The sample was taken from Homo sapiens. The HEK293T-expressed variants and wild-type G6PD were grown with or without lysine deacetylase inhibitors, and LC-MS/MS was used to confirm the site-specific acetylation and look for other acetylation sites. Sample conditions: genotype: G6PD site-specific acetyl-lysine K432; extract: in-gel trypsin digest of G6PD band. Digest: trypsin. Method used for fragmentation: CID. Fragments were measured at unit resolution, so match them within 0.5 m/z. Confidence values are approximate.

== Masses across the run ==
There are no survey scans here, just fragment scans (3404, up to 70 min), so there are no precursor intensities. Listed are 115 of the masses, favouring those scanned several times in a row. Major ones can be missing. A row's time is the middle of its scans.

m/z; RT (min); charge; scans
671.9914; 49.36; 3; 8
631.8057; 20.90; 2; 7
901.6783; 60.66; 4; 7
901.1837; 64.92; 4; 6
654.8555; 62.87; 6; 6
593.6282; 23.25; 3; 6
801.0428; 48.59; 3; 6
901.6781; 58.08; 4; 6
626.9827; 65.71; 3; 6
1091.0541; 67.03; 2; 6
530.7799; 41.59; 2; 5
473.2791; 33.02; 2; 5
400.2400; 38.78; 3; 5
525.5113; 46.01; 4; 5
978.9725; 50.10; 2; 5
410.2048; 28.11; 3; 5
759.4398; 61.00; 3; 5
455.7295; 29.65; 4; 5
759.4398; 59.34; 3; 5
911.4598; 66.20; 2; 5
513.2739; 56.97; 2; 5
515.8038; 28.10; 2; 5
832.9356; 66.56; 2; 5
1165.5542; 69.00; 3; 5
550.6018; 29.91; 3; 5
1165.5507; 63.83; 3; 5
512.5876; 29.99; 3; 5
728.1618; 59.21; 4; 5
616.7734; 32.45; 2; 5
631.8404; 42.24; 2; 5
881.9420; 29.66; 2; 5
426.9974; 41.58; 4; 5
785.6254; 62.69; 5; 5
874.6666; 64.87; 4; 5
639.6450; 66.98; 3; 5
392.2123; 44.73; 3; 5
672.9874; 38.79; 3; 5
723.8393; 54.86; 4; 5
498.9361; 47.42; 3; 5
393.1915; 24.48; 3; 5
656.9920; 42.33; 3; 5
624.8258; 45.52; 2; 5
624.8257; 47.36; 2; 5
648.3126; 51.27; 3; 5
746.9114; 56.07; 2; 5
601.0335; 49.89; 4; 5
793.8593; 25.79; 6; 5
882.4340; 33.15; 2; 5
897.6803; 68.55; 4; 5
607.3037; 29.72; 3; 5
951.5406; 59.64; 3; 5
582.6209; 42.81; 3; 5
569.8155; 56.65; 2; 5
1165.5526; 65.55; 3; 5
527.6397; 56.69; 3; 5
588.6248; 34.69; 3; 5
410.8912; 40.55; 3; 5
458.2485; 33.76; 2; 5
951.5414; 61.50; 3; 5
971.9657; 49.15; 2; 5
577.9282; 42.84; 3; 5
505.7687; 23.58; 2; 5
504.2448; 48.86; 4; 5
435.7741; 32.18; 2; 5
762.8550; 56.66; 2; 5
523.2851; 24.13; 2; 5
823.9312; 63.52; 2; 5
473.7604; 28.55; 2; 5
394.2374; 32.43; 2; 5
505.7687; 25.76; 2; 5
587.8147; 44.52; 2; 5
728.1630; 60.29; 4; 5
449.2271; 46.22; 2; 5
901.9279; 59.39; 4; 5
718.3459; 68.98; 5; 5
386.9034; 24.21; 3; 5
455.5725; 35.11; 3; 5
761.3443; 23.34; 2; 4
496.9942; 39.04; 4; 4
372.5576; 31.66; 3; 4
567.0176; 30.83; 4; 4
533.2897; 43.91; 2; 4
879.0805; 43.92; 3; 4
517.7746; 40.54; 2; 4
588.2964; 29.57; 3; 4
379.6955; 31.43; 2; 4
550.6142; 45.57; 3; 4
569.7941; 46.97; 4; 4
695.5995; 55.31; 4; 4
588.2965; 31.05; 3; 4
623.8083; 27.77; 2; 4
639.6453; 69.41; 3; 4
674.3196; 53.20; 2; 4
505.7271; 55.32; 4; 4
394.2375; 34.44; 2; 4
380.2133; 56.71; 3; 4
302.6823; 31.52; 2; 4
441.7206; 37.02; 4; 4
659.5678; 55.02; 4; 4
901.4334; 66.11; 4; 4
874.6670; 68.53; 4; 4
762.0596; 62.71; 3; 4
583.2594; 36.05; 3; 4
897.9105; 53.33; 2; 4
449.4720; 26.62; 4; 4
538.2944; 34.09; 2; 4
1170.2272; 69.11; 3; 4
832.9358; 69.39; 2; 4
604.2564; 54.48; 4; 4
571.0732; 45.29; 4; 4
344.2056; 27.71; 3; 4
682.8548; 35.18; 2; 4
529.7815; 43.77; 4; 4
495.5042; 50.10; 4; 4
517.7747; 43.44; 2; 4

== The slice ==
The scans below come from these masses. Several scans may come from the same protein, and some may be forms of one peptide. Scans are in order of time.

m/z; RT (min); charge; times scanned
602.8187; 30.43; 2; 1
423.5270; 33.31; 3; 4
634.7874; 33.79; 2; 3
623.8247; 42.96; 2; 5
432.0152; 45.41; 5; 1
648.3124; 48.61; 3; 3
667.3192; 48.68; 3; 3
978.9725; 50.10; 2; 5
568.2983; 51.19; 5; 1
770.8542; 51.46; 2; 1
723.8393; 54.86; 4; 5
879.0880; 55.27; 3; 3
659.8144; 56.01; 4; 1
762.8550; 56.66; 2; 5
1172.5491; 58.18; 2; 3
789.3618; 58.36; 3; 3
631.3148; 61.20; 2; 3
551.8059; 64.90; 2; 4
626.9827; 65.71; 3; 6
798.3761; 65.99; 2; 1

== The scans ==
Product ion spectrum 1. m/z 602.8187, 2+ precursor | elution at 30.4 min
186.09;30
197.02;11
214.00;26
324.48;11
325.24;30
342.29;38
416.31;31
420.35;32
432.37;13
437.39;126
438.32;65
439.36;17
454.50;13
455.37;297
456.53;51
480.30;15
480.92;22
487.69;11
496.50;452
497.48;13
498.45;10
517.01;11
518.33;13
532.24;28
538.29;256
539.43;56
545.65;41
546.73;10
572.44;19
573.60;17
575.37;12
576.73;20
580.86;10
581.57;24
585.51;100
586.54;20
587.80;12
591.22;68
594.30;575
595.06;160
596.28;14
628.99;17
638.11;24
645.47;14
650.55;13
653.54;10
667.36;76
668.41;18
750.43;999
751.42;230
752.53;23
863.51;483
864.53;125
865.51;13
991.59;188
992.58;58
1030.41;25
Top hit: NVKLPDAYER [99%]
Peak annotations:
186.09	a2
325.24	b3-NH3
342.29	b3
437.39	b4-H2O
455.37	b4
456.53	b4 13C
496.50	y8++
538.29	y4
539.43	y4 13C
594.30	parent-H2O++
667.36	b6
668.41	b6 13C
750.43	y6
751.42	y6 13C
863.51	y7
864.53	y7 13C
991.59	y8
992.58	y8 13C

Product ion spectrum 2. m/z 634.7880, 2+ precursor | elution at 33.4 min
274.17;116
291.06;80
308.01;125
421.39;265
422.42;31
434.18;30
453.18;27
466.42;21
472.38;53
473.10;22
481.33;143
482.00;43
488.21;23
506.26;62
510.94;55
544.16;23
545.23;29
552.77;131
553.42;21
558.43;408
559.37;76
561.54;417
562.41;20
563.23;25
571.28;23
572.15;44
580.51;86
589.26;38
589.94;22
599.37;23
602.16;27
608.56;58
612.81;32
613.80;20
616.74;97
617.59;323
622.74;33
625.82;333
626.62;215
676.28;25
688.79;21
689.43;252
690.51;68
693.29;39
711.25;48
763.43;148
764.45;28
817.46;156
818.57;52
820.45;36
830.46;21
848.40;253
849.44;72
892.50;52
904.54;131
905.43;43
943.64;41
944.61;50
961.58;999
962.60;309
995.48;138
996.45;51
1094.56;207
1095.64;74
Top hit: FC[+57.0215]GSQMHFVR [99%]
Peak annotations:
274.17	y2
308.01	b2
421.39	y3
422.42	y3 13C
434.18	b4-H2O
481.33	y8++
558.43	y4
559.37	y4 13C
561.54	y9++
563.23	b5-NH3
625.82	parent-H2O++
689.43	y5
690.51	y5 13C
693.29	b6-H2O
711.25	b6
817.46	y6
818.57	y6 13C
820.45	a7
830.46	b7-H2O
848.40	b7
849.44	b7 13C
904.54	y7
905.43	y7 13C
943.64	y8-H2O
944.61	y8-NH3
961.58	y8
962.60	y8 13C
995.48	b8
996.45	b8 13C
1094.56	b9
1095.64	b9 13C

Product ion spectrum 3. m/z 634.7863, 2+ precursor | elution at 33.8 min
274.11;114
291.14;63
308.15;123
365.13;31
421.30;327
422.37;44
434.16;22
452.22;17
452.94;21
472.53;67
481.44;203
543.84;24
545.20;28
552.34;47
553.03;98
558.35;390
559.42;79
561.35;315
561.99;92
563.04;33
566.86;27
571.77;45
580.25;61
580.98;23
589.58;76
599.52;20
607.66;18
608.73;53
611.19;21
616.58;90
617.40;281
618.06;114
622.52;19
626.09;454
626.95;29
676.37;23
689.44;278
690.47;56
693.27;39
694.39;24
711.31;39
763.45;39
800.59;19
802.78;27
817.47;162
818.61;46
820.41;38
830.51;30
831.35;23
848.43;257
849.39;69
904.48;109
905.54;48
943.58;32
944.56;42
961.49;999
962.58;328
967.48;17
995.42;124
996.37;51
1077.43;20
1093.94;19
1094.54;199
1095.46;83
Same precursor as scan 2 and at about the same time. The peaks in common include scan 2's y3, y4, y5, y6, y7, y8, y8++ and y9++.
Top hit: FC[+57.0215]GSQMHFVR [99%]
Peak annotations:
274.11	y2
308.15	b2
365.13	b3
421.30	y3
422.37	y3 13C
434.16	b4-H2O
452.22	b4
452.94	y7++
481.44	y8++
558.35	y4
559.42	y4 13C
561.35	y9++
580.25	b5
626.09	parent-H2O++
689.44	y5
690.47	y5 13C
693.27	b6-H2O
711.31	b6
817.47	y6
818.61	y6 13C
848.43	b7
849.39	b7 13C
904.48	y7
905.54	y7 13C
943.58	y8-H2O
944.56	y8-NH3
961.49	y8
962.58	y8 13C
995.42	b8
996.37	b8 13C
1077.43	b9-NH3
1094.54	b9
1095.46	b9 13C

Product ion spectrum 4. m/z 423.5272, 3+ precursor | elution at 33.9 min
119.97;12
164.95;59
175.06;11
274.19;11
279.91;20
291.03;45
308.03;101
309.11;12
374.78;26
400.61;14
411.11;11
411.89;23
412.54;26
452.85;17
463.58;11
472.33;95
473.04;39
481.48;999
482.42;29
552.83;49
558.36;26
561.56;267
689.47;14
The same neutral mass as scan 2, in a different charge state and at about the same time. Shared peaks include that scan's b2, y4, y8++ and y9++.
Top hit: FC[+57.0215]GSQMHFVR [99%]
Peak annotations:
308.03	b2
374.78	y9+++
472.33	y8-H2O++
481.48	y8++
558.36	y4
561.56	y9++

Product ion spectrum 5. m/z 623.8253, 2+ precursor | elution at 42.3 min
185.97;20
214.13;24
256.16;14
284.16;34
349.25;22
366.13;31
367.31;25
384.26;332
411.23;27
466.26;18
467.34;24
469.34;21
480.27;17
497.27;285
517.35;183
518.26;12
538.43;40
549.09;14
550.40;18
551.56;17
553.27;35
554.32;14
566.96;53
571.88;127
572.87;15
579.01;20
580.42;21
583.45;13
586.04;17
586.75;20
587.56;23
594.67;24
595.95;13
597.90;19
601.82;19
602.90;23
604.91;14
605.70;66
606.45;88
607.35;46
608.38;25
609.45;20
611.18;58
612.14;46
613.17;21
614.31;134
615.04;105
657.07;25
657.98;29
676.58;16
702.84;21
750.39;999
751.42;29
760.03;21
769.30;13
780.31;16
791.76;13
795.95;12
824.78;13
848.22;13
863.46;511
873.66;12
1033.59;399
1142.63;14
Compared with scan 1, this peptide measures about 42.01 Da heavier. Shared peaks include that scan's y4, y6 and y7. Moved by the same mass, divided by the ion's charge: that scan's b3 to 384.26, b4 to 497.27, y8 to 1033.59, y8++ to 517.35.
Top hit: NVK[+42.0106]LPDAYER [98%]
Peak annotations:
214.13	b2
384.26	b3
467.34	y3
469.34	a4
497.27	b4
517.35	y8++
538.43	y4
566.96	y9++
615.04	parent-H2O++
750.39	y6
751.42	y6 13C
863.46	y7
1033.59	y8

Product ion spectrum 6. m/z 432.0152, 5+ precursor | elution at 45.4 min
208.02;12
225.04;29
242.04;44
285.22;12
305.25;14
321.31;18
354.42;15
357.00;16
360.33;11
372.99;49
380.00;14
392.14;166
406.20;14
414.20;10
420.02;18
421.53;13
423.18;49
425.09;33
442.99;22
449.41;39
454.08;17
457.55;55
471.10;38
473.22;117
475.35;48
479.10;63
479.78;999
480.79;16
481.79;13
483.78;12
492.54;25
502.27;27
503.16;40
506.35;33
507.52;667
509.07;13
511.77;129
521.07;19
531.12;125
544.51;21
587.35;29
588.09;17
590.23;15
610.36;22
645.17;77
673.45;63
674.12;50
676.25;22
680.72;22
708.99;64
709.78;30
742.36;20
Top hit: LQFHDVAGDIFHQQC[+57.0215]K[+57.0215]R [40%] / LQFHDVAGDIFH[+57.0215]QQC[+57.0215]KR [30%] / another sequence or form [30%]
Peak annotations for the leading candidate:
242.04	b2
392.14	y8+++
473.22	y11+++
502.27	y3-H2O
531.12	y7++
587.35	y8++
673.45	y10++
708.99	y11++

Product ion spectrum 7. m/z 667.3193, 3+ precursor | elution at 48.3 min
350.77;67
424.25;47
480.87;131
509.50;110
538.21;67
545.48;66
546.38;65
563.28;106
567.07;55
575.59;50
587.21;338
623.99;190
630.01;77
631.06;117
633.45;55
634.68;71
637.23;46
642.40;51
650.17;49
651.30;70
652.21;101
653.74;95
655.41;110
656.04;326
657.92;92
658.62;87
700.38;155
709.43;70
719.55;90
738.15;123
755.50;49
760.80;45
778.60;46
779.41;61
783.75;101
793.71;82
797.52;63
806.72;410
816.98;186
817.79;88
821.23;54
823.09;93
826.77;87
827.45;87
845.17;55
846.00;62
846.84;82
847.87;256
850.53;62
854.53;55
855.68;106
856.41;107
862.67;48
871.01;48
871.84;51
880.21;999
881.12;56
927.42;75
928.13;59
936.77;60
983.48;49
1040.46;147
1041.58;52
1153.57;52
Top hit: LQFH[+57.0215]DVAGDIFHQQC[+57.0215]K [50%] / LQFHD[+57.0215]VAGDIFHQQC[+57.0215]K [20%] / another sequence or form [30%]
Peak annotations for the leading candidate:
424.25	y6++
480.87	y7++
563.28	y4
567.07	y9++
587.21	y14+++
652.21	y11++
700.38	y5
709.43	y12++
719.55	b12++
779.41	b6-H2O
783.75	b13++
806.72	y13++
847.87	b14++
850.53	b7-H2O
880.21	y14++
927.42	b15++
1040.46	b9
1041.58	b9 13C
1153.57	b10

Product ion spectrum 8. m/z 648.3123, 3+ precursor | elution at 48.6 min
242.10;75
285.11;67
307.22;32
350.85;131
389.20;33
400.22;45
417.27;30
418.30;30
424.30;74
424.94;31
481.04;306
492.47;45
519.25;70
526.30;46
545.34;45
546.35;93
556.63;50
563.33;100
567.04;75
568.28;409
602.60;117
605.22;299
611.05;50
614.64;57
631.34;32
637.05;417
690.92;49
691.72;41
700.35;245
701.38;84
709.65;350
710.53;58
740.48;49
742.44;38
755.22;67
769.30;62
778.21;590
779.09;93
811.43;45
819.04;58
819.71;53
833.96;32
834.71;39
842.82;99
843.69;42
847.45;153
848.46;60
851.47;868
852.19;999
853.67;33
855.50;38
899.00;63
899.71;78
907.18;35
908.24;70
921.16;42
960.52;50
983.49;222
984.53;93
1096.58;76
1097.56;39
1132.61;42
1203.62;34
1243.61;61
Top hit: LQFHDVAGDIFHQQC[+57.0215]K [99%]
Peak annotations:
242.10	b2
307.22	y2
350.85	y5++
389.20	b3
417.27	y3-H2O
424.30	y6++
481.04	y7++
492.47	b9++
526.30	b4
545.34	y4-H2O
546.35	b14+++ or y4-NH3
563.33	y4
567.04	y9++
568.28	y14+++
602.60	y10++
690.92	b12++
700.35	y5
701.38	y5 13C
709.65	y12++
740.48	b6
778.21	y13++
811.43	b7
819.04	b14++
842.82	y14-NH3++ or y14-H2O++
847.45	y6
848.46	y6 13C
851.47	y14++
899.00	b15++
960.52	y7
983.49	b9
984.53	b9 13C
1096.58	b10
1097.56	b10 13C
1132.61	y9
1203.62	y10
1243.61	b11

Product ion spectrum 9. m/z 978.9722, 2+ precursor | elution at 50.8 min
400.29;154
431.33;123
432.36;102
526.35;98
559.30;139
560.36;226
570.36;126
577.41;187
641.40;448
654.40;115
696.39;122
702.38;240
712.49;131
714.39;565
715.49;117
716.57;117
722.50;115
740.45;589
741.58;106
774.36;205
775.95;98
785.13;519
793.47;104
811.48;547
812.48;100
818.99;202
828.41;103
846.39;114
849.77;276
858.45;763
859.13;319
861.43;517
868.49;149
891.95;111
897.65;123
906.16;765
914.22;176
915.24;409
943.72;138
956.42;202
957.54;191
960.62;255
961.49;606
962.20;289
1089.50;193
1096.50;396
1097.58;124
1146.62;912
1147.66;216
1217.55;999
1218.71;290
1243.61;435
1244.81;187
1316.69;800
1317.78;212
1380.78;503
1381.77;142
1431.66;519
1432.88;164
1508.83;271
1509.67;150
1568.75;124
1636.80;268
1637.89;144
Compared with scan 8, this peptide measures about 14.01 Da heavier. Shared peaks include scan 8's b4, b6, b7, b10, b11 and b14++. Shifted by that mass, divided by the ion's charge: scan 8's b15++ to 906.16, y4 to 577.41, y5 to 714.39, y6 to 861.43, y9 to 1146.62.
Top hit: LQFHDVAGDIFHQQC[+71.0371]K [90%]
Peak annotations:
431.33	y3-H2O
526.35	b4
559.30	y4-H2O
560.36	y4-NH3
577.41	y4
641.40	b5
696.39	y5-H2O
712.49	a6
714.39	y5
715.49	y5 13C
722.50	b6-H2O
740.45	b6
741.58	b6 13C
785.13	y13++
793.47	b7-H2O
811.48	b7
812.48	b7 13C
818.99	b14++
858.45	y14++
861.43	y6
868.49	b8
906.16	b15++
956.42	y7-H2O
1089.50	y8
1096.50	b10
1097.58	b10 13C
1146.62	y9
1147.66	y9 13C
1217.55	y10
1218.71	y10 13C
1243.61	b11
1244.81	b11 13C
1316.69	y11
1317.78	y11 13C
1380.78	b12
1381.77	b12 13C
1431.66	y12
1508.83	b13
1509.67	b13 13C
1568.75	y13
1636.80	b14
1637.89	b14 13C

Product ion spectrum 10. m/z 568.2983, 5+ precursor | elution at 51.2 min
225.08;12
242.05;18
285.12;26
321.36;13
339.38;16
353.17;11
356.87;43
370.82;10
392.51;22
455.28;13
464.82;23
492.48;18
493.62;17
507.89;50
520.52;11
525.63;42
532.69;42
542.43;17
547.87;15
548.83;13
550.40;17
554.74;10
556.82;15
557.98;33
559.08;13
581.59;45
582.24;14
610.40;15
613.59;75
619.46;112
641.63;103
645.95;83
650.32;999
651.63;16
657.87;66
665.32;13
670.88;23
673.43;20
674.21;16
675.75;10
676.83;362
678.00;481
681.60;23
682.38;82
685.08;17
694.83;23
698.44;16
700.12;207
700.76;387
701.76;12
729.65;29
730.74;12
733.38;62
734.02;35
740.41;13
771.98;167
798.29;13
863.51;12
Top hit: LQFHDVAGDIFHQQC[+57.0215]KRNE[+14.0157]LVIR [30%] / LQFHDVAGDIFHQQC[+57.0215]K[+14.0157]RNELVIR [5%] / another sequence or form [65%]
Peak annotations for the leading candidate:
581.59	y13+++
619.46	y14+++
676.83	y16+++
700.12	y17+++
729.65	y11++

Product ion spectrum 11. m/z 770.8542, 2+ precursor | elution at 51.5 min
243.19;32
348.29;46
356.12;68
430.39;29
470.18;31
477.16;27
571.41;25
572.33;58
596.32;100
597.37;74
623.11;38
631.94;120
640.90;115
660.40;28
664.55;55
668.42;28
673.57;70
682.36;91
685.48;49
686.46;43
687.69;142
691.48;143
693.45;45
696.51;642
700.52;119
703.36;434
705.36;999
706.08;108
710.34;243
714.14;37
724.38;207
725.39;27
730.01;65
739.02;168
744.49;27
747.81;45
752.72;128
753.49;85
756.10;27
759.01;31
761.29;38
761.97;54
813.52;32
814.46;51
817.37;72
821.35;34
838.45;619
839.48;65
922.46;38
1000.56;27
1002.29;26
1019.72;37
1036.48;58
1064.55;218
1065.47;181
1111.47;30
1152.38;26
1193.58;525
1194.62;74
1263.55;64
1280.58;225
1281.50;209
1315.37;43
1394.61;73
Top hit: KPGM[+15.9949]FFNPEESEL [75%] / KP[+15.9949]GMFFNPEESEL [25%]
Peak annotations for the leading candidate:
243.19	y2-H2O
348.29	y3
430.39	b4
477.16	y4
631.94	b11-H2O++
640.90	b11++
685.48	y6-H2O
696.51	b12-H2O++
703.36	y6
705.36	b12++
724.38	b6
725.39	b6 13C
761.97	parent-H2O++
817.37	y7
821.35	b7-NH3
838.45	b7
839.48	b7 13C
1064.55	b9
1065.47	b9 13C
1111.47	y9
1193.58	b10
1194.62	b10 13C
1263.55	b11-NH3
1280.58	b11
1281.50	b11 13C
1394.61	y12-H2O

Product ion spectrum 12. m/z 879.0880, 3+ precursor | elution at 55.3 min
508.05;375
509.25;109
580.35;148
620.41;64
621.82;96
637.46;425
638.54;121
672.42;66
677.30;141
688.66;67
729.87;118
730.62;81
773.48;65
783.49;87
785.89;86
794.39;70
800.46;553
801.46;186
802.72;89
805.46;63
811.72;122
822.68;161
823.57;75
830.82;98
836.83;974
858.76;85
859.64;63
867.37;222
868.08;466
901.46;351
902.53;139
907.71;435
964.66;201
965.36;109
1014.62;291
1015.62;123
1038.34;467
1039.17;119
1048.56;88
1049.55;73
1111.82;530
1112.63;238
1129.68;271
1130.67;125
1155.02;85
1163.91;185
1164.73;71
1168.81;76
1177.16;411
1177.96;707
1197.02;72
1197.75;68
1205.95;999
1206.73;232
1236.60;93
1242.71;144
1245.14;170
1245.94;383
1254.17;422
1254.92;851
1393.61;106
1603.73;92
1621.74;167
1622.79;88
Top hit: KPGMFFNPEESELDLTYGNRYK [99%]
Peak annotations:
508.05	y8++
580.35	y4
620.41	y5-NH3
621.82	y10++
637.46	y5
638.54	y5 13C
729.87	y12++
783.49	y6-NH3
800.46	y6
801.46	y6 13C
805.46	b7-NH3
811.72	b14++
822.68	b7
823.57	b7 13C
836.83	y21+++
868.08	b15++
901.46	y7
902.53	y7 13C
907.71	y15++
964.66	y16++
1014.62	y8
1015.62	y8 13C
1038.34	y17++
1048.56	b9
1049.55	b9 13C
1111.82	y18++
1129.68	y9
1130.67	y9 13C
1163.91	b20++
1177.16	y19++
1205.95	y20++
1242.71	y10
1245.14	b21++ or y21-H2O++
1254.17	y21++
1393.61	b12
1603.73	b14-H2O
1621.74	b14
1622.79	b14 13C

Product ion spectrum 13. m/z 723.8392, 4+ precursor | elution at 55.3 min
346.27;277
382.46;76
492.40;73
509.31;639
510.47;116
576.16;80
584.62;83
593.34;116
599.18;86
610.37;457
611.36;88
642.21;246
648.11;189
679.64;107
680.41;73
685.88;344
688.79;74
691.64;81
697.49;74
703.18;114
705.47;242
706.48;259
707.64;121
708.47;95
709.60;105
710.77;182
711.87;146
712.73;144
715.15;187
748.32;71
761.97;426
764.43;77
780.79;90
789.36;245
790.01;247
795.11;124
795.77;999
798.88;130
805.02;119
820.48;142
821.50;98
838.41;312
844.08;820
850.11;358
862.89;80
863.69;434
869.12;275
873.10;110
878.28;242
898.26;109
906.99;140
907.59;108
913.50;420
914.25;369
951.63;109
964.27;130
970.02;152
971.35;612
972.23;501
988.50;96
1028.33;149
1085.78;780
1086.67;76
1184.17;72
Top hit: MMTKK[+57.0215]PGMFFNPEESELDLTYGNR [15%] / MMTKKPGM[+57.0215]FFNPEESELDLTYGNR [15%] / MMTK[+57.0215]KPGMFFNPEESELDLTYGNR [10%] / [+57.0215]-MMTKKPGMFFNPEESELDLTYGNR [10%] / another sequence or form [50%]
Peak annotations for the leading candidate:
346.27	y3
509.31	y4
510.47	y4 13C
584.62	y10++
593.34	y5-NH3
610.37	y5
611.36	y5 13C
685.88	b11++ or b17+++
705.47	y6-H2O
706.48	y6-NH3
707.64	y6-NH3 13C
761.97	y13++ or b19+++
795.77	b20+++
798.88	b13++
820.48	y7-H2O
838.41	y7
844.08	y21+++
850.11	b21+++
863.69	b14++
869.12	b22+++
906.99	b15++ or b23+++
951.63	y8
971.35	b16++
1028.33	b17++
1085.78	b18++

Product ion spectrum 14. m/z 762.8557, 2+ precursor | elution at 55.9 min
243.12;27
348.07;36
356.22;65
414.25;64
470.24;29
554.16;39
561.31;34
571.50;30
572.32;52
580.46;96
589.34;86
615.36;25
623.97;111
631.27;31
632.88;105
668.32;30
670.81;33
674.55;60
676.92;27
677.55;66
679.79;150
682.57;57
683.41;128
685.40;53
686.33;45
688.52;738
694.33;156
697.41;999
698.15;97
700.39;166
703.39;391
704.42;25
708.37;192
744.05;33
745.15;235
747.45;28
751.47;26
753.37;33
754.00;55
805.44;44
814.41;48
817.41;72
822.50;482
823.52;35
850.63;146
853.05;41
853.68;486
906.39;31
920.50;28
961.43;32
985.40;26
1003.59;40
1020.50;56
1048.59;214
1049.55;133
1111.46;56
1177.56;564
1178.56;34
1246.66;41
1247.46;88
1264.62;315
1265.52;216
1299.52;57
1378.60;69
Top hit: KPGMFFNPEESEL [99%]
Peak annotations:
243.12	y2-H2O
414.25	b4
561.31	b5
580.46	b10-H2O++
589.34	b10++ or y5-NH3
623.97	b11-H2O++
632.88	b11++
685.40	y6-H2O
688.52	b12-H2O++
697.41	b12++
703.39	y6
704.42	y6 13C
708.37	b6
754.00	parent-H2O++
805.44	b7-NH3
817.41	y7
822.50	b7
823.52	b7 13C
1020.50	a9
1048.59	b9
1049.55	b9 13C
1111.46	y9
1177.56	b10
1178.56	b10 13C
1246.66	b11-H2O
1247.46	b11-NH3
1264.62	b11
1265.52	b11 13C
1299.52	y11
1378.60	y12-H2O

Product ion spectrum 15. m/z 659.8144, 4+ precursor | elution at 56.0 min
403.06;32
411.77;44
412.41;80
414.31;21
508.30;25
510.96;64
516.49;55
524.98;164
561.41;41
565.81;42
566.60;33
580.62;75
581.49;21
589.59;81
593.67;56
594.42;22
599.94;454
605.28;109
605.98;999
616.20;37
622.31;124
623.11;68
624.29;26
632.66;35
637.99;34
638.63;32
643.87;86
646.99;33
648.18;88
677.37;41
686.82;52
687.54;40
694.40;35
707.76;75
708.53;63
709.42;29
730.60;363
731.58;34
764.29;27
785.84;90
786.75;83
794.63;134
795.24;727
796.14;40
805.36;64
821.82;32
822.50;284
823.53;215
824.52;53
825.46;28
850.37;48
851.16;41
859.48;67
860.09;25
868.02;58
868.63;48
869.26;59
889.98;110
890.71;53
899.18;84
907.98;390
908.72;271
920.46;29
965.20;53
Against scan 12, this peptide measures about 0.99 Da heavier. Recurring here: that scan's b7, y10++ and y15++.
Top hit: KPGMFFNPEESELDLTYGN[+0.9840]RYK [90%]
Peak annotations:
414.31	b4
524.98	b9++
561.41	b5
589.59	b10++
605.98	y15+++
622.31	y10++
643.87	y16+++
730.60	y12++
785.84	y13-H2O++ or y19+++
795.24	y13++
822.50	b7
907.98	y15++

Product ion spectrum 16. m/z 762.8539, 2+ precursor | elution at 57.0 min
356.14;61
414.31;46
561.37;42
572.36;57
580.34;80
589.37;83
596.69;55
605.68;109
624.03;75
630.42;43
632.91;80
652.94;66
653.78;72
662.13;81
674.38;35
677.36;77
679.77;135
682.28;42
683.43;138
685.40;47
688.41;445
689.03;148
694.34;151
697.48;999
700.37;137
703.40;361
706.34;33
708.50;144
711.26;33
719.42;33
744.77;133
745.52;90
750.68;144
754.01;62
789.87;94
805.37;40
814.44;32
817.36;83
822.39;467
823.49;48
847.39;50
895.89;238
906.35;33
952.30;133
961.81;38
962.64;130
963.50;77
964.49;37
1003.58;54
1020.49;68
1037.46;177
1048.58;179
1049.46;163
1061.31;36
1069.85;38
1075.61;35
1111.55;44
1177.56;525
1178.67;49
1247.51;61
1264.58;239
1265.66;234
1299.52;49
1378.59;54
The same precursor as scan 14. Shared peaks include that scan's b10, b11, b11++, b12++, y6, y7, y9 and y11.
Top hit: KPGMFFNPEESEL [99%]
Peak annotations:
414.31	b4
561.37	b5
589.37	b10++
632.91	b11++
685.40	y6-H2O
688.41	b12-H2O++
697.48	b12++
703.40	y6
708.50	b6
754.01	parent-H2O++
805.37	b7-NH3
817.36	y7
822.39	b7
823.49	b7 13C
1020.49	a9
1048.58	b9
1111.55	y9
1177.56	b10
1178.67	b10 13C
1247.51	b11-NH3
1264.58	b11
1265.66	b11 13C
1299.52	y11
1378.59	y12-H2O

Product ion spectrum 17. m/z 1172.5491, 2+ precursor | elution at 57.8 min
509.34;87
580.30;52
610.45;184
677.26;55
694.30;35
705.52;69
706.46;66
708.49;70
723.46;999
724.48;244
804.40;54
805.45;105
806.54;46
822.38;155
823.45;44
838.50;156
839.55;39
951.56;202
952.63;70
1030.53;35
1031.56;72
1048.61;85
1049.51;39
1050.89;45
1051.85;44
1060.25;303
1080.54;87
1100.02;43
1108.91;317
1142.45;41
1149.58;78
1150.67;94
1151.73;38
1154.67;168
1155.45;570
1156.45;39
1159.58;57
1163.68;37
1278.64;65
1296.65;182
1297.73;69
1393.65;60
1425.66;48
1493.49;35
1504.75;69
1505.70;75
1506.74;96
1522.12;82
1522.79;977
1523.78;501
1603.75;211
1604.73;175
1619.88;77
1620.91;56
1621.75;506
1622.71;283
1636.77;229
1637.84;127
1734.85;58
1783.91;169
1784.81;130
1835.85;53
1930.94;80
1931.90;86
Against scan 12, this peptide measures about 291.16 Da lighter. Recurring here: scan 12's b7, b9, b12 and b14. Moved by the same mass: scan 12's y6 to 509.34 (y4 here), y7 to 610.45 (y5 here), y8 to 723.46 (y6 here), y9 to 838.50 (y7 here), y10 to 951.56 (y8 here).
Top hit: KPGMFFNPEESELDLTYGNR [99%]
Peak annotations:
509.34	y4
610.45	y5
705.52	y6-H2O
708.49	b6
723.46	y6
724.48	y6 13C
804.40	b7-H2O
805.45	b7-NH3
806.54	b7-NH3 13C
822.38	b7
823.45	b7 13C
838.50	y7
839.55	y7 13C
951.56	y8
952.63	y8 13C
1030.53	b9-H2O
1031.56	b9-NH3
1048.61	b9
1049.51	b9 13C
1060.25	y18++
1080.54	y9
1108.91	y19++
1150.67	y10-NH3
1151.73	y10-NH3 13C
1159.58	b10-H2O
1163.68	parent-H2O++
1278.64	y11-H2O
1296.65	y11
1297.73	y11 13C
1393.65	b12
1425.66	y12
1504.75	y13-H2O
1505.70	y13-NH3
1506.74	b13
1522.79	y13
1523.78	y13 13C
1603.75	b14-H2O
1619.88	y14-NH3
1620.91	y14-NH3 13C
1621.75	b14
1622.71	b14 13C
1636.77	y14
1637.84	y14 13C
1734.85	b15
1783.91	y15
1784.81	y15 13C
1835.85	b16
1930.94	y16
1931.90	y16 13C

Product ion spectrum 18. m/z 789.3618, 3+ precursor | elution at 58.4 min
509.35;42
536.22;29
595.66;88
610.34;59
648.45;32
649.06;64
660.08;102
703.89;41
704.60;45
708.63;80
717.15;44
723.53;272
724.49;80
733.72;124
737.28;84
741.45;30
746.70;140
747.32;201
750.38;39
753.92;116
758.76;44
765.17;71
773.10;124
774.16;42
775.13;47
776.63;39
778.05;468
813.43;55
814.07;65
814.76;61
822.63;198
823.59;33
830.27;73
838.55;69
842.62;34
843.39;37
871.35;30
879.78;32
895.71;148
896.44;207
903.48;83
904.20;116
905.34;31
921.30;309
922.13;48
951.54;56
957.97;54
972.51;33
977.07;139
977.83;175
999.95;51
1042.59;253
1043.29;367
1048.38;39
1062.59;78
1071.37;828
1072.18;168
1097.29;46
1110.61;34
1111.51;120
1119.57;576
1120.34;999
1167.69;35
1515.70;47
Relative to scan 17, the neutral mass is about 21.98 Da heavier. Shared peaks include that scan's y4, y5, y6, y7 and y8. Moved by the same mass, divided by the ion's charge: that scan's y18++ to 1071.37, y19++ to 1119.57.
Top hit: KPGMFFNPEESELDLTYGNR with a sodium ion in place of a proton (+21.982 Da); the site is not settled [90%]
Peak annotations:
509.35	y4
610.34	y5
649.06	y11++
708.63	b12++
723.53	y6
773.10	y13++
822.63	b14++ or b7
838.55	y7
903.48	y15++
951.54	y8
977.07	y16++
1042.59	y17++
1071.37	y18++
1119.57	y19++
1167.69	y10

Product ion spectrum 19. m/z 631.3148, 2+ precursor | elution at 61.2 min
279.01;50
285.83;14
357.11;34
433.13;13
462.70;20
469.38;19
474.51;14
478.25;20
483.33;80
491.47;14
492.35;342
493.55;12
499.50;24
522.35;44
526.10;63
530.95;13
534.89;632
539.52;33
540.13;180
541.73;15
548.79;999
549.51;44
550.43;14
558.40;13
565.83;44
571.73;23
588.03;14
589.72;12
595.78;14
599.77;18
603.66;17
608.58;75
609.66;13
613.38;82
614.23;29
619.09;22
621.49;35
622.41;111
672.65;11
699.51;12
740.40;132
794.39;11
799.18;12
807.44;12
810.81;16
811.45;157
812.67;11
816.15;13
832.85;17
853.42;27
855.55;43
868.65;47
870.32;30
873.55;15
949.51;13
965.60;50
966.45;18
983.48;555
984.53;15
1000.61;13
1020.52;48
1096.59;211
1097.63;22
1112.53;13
Relative to scan 8, this peptide measures about 681.30 Da lighter. The peaks in common include scan 8's b6, b7, b9, b9++ and b10. Shifted by that mass: scan 8's y10 to 522.35 (y5 here).
Top hit: LQFHDVAGDIF [99%]
Peak annotations:
483.33	b9-H2O++
492.35	b9++
522.35	y5
548.79	b10++
565.83	y10-H2O++
613.38	a5
621.49	y6
622.41	parent-H2O++
740.40	b6
811.45	b7
855.55	y8-H2O
868.65	b8
965.60	b9-H2O
983.48	b9
984.53	b9 13C
1020.52	y9
1096.59	b10
1097.63	b10 13C

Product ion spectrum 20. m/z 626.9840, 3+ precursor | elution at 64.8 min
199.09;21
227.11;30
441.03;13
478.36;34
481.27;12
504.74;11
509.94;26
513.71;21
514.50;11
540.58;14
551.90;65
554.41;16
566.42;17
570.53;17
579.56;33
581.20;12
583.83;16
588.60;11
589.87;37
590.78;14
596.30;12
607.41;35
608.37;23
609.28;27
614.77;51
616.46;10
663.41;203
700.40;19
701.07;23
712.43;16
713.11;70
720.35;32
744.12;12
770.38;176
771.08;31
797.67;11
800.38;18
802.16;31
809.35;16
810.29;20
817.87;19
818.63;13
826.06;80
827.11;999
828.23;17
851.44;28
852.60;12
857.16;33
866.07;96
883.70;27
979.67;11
Top hit: LILDVFC[+57.0215]GSQMH[+57.0215]FVR [35%] / LILDVFC[+57.0215]GSQM[+57.0215]HFVR [30%] / another sequence or form [35%]
Peak annotations for the leading candidate:
199.09	a2
227.11	b2
509.94	y8++
589.87	y9++
663.41	y10++
713.11	y11++
770.38	y12++
827.11	y13++
883.70	y14++

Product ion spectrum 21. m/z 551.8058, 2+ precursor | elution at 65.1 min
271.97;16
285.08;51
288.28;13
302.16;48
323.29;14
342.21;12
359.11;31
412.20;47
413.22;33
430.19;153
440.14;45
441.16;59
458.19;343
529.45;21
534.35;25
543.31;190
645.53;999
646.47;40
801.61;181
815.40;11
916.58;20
Top hit: WDGVPFILR [99%]
Peak annotations:
285.08	b2-NH3
288.28	y2
302.16	b2
359.11	b3
430.19	a4
440.14	b4-H2O
441.16	b4-NH3
458.19	b4
645.53	y5
646.47	y5 13C
801.61	y7
815.40	b7

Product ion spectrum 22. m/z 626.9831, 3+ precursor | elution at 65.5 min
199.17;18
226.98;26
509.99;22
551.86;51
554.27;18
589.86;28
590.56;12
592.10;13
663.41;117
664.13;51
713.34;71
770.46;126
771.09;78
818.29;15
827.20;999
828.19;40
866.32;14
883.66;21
Top hit: LILDVFC[+57.0215]GSQMH[+57.0215]FVR [25%] / LILDVFC[+57.0215]GSQM[+57.0215]HFVR [15%] / another sequence or form [60%]
Peak annotations for the leading candidate:
226.98	b2
509.99	y8++
551.86	y13+++
554.27	b5
589.86	y9++
663.41	y10++
770.46	y12++
827.20	y13++
883.66	y14++

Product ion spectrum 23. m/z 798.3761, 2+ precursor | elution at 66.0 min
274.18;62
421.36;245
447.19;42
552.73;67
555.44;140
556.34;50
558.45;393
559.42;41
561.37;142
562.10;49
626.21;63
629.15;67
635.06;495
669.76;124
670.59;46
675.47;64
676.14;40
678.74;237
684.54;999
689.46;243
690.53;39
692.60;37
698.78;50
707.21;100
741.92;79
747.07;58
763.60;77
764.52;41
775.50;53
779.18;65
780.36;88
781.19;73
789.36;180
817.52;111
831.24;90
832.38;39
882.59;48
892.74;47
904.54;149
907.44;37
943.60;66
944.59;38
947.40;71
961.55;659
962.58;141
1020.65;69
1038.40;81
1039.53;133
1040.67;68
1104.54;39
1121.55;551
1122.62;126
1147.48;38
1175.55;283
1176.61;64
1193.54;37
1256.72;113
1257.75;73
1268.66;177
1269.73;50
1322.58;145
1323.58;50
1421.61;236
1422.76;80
Against scan 2, this peptide measures about 327.18 Da heavier. The peaks in common include scan 2's y2, y3, y4, y5, y6, y7, y8 and y9++. Shifted by that mass: scan 2's b6 to 1038.40 (b9 here), b7 to 1175.55 (b10 here), b8 to 1322.58 (b11 here), b9 to 1421.61 (b12 here).
Top hit: LDVFC[+57.0215]GSQMHFVR [99%]
Peak annotations:
274.18	y2
421.36	y3
558.45	y4
559.42	y4 13C
561.37	y9++
635.06	y10++
684.54	y11++
689.46	y5
690.53	y5 13C
741.92	y12++
789.36	parent-H2O++
817.52	y6
904.54	y7
907.44	b8
943.60	y8-H2O
961.55	y8
962.58	y8 13C
1020.65	b9-H2O
1038.40	b9
1104.54	y9-NH3
1121.55	y9
1122.62	y9 13C
1175.55	b10
1176.61	b10 13C
1268.66	y10
1269.73	y10 13C
1322.58	b11
1323.58	b11 13C
1421.61	b12
1422.76	b12 13C

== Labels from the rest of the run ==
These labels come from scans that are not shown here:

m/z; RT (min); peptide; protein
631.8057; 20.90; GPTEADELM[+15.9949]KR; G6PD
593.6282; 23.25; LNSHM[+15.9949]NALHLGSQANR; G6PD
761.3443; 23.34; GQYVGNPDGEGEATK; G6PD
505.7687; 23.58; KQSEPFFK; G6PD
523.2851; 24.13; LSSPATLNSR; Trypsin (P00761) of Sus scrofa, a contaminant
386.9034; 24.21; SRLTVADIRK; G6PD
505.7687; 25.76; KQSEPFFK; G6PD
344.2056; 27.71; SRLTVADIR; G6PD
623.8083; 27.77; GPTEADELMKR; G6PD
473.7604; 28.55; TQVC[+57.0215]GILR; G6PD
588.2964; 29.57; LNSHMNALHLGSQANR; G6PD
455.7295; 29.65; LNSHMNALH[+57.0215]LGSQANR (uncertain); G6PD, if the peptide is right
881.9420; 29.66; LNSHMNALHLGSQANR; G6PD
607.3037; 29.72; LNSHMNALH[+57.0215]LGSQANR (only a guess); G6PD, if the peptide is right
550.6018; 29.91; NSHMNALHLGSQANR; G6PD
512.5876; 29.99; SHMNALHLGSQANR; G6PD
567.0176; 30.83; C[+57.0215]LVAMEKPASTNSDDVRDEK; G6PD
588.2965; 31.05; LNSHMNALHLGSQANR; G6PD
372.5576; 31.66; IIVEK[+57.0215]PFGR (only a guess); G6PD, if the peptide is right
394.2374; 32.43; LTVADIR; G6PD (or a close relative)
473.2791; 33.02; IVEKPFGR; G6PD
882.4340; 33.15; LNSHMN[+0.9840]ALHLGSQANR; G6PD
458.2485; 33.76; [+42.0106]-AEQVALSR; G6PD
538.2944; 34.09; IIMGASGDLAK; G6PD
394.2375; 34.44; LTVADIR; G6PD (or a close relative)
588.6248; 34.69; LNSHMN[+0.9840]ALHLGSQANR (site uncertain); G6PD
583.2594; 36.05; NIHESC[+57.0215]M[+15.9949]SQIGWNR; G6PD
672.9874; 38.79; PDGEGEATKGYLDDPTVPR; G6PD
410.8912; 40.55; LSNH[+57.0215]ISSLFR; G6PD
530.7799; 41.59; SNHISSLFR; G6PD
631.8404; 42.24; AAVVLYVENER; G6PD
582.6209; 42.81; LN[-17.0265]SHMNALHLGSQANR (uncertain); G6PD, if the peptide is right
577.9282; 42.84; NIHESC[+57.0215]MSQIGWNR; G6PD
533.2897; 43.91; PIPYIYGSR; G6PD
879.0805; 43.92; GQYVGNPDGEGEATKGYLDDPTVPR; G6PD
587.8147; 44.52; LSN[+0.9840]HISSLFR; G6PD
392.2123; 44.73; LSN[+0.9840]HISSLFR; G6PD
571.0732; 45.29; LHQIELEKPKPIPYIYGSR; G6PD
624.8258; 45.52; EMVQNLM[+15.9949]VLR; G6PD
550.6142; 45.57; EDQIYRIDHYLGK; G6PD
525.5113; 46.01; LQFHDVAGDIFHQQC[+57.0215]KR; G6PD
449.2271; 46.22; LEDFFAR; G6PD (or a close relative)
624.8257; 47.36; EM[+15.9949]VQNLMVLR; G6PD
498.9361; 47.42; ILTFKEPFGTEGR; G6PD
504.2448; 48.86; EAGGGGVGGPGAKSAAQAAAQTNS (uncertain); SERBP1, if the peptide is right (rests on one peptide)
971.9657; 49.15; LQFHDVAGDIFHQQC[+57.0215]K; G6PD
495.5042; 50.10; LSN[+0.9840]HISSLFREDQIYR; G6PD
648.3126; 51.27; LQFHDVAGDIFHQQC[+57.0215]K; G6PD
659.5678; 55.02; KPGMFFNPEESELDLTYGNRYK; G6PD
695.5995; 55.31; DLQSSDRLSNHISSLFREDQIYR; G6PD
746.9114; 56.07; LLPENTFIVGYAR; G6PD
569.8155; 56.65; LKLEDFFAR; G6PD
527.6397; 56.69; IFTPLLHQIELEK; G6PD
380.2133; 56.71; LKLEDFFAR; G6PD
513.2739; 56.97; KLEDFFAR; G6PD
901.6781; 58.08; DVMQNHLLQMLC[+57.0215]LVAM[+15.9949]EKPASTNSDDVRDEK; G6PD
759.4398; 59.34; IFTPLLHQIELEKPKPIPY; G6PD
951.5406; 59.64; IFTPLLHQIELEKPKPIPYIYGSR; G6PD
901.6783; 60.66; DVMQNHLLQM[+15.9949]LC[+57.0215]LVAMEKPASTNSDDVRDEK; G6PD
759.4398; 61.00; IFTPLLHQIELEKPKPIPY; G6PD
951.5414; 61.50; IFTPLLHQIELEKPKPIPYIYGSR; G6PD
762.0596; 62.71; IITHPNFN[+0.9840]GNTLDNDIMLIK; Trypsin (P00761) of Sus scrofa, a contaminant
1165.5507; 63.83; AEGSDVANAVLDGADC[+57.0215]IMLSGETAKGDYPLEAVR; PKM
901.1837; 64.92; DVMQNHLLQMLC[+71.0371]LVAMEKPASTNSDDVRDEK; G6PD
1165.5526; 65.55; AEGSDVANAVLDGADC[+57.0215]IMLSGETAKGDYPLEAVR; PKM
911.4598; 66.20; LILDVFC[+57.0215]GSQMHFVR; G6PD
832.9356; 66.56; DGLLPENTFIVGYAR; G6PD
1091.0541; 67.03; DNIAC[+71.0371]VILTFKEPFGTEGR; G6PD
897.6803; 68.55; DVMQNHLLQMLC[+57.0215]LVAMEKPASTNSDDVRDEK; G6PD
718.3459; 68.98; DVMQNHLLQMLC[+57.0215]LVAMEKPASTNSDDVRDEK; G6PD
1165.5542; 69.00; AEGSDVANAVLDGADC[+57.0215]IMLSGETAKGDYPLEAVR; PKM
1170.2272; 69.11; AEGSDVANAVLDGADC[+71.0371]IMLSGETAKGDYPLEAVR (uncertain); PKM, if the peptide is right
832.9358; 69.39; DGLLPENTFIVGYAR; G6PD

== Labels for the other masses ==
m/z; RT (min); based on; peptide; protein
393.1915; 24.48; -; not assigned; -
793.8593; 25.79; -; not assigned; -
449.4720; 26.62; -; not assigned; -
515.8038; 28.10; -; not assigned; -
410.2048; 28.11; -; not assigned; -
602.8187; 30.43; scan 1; NVKLPDAYER; G6PD
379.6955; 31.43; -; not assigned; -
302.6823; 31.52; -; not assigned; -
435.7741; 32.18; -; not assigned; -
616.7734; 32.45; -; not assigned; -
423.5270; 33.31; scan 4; FC[+57.0215]GSQMHFVR; G6PD
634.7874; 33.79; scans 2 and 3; FC[+57.0215]GSQMHFVR; G6PD
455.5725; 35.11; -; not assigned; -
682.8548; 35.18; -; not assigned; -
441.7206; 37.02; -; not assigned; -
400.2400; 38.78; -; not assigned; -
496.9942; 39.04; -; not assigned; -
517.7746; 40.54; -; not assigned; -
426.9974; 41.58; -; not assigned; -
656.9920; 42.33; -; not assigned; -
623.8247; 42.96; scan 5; NVK[+42.0106]LPDAYER; G6PD
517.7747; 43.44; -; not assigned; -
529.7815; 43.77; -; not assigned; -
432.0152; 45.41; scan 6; LQFHDVAGDIFHQQC[+57.0215]K[+57.0215]R (only a guess); G6PD, if the peptide is right
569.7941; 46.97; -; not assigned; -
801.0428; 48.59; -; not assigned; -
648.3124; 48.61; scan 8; LQFHDVAGDIFHQQC[+57.0215]K; G6PD
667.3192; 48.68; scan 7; LQFH[+57.0215]DVAGDIFHQQC[+57.0215]K (only a guess); G6PD, if the peptide is right
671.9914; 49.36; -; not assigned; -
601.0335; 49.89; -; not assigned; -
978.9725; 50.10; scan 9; LQFHDVAGDIFHQQC[+71.0371]K; G6PD
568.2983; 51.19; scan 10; LQFHDVAGDIFHQQC[+57.0215]KRNE[+14.0157]LVIR (only a guess); G6PD, if the peptide is right
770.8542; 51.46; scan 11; KPGM[+15.9949]FFNPEESEL (site uncertain); G6PD
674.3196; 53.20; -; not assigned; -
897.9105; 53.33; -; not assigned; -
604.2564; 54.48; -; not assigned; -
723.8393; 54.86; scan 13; MMTKK[+57.0215]PGMFFNPEESELDLTYGNR (only a guess); G6PD, if the peptide is right
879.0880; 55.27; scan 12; KPGMFFNPEESELDLTYGNRYK; G6PD
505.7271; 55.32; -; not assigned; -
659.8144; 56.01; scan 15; KPGMFFNPEESELDLTYGN[+0.9840]RYK; G6PD
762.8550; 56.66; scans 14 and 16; KPGMFFNPEESEL; G6PD
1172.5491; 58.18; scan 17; KPGMFFNPEESELDLTYGNR; G6PD
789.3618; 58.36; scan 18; KPGMFFNPEESELDLTYGNR + a sodium ion in place of a proton (+21.982 Da) (site open); G6PD
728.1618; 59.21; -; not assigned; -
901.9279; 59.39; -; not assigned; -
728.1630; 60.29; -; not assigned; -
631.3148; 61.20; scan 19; LQFHDVAGDIF; G6PD
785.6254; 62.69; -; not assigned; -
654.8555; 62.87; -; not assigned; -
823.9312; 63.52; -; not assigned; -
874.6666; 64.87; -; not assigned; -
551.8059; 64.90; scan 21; WDGVPFILR; G6PD
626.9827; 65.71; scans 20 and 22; LILDVFC[+57.0215]GSQMH[+57.0215]FVR (only a guess); G6PD, if the peptide is right
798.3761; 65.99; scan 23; LDVFC[+57.0215]GSQMHFVR; G6PD
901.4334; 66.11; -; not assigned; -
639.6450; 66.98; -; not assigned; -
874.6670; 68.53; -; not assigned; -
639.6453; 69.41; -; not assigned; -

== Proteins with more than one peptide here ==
- Scans 1, 2, 3, 4, 5, 8, 9, 11, 12, 14, 15, 16, 17, 18, 19, 21 and 23: 9 peptides of Glucose-6-phosphate 1-dehydrogenase (G6PD, P11413). These scans cover residues 349-357, 371-386, 408-439 and 442-454 of its 515 residues. Scans 6, 7, 10, 13, 20 and 22 may belong here too.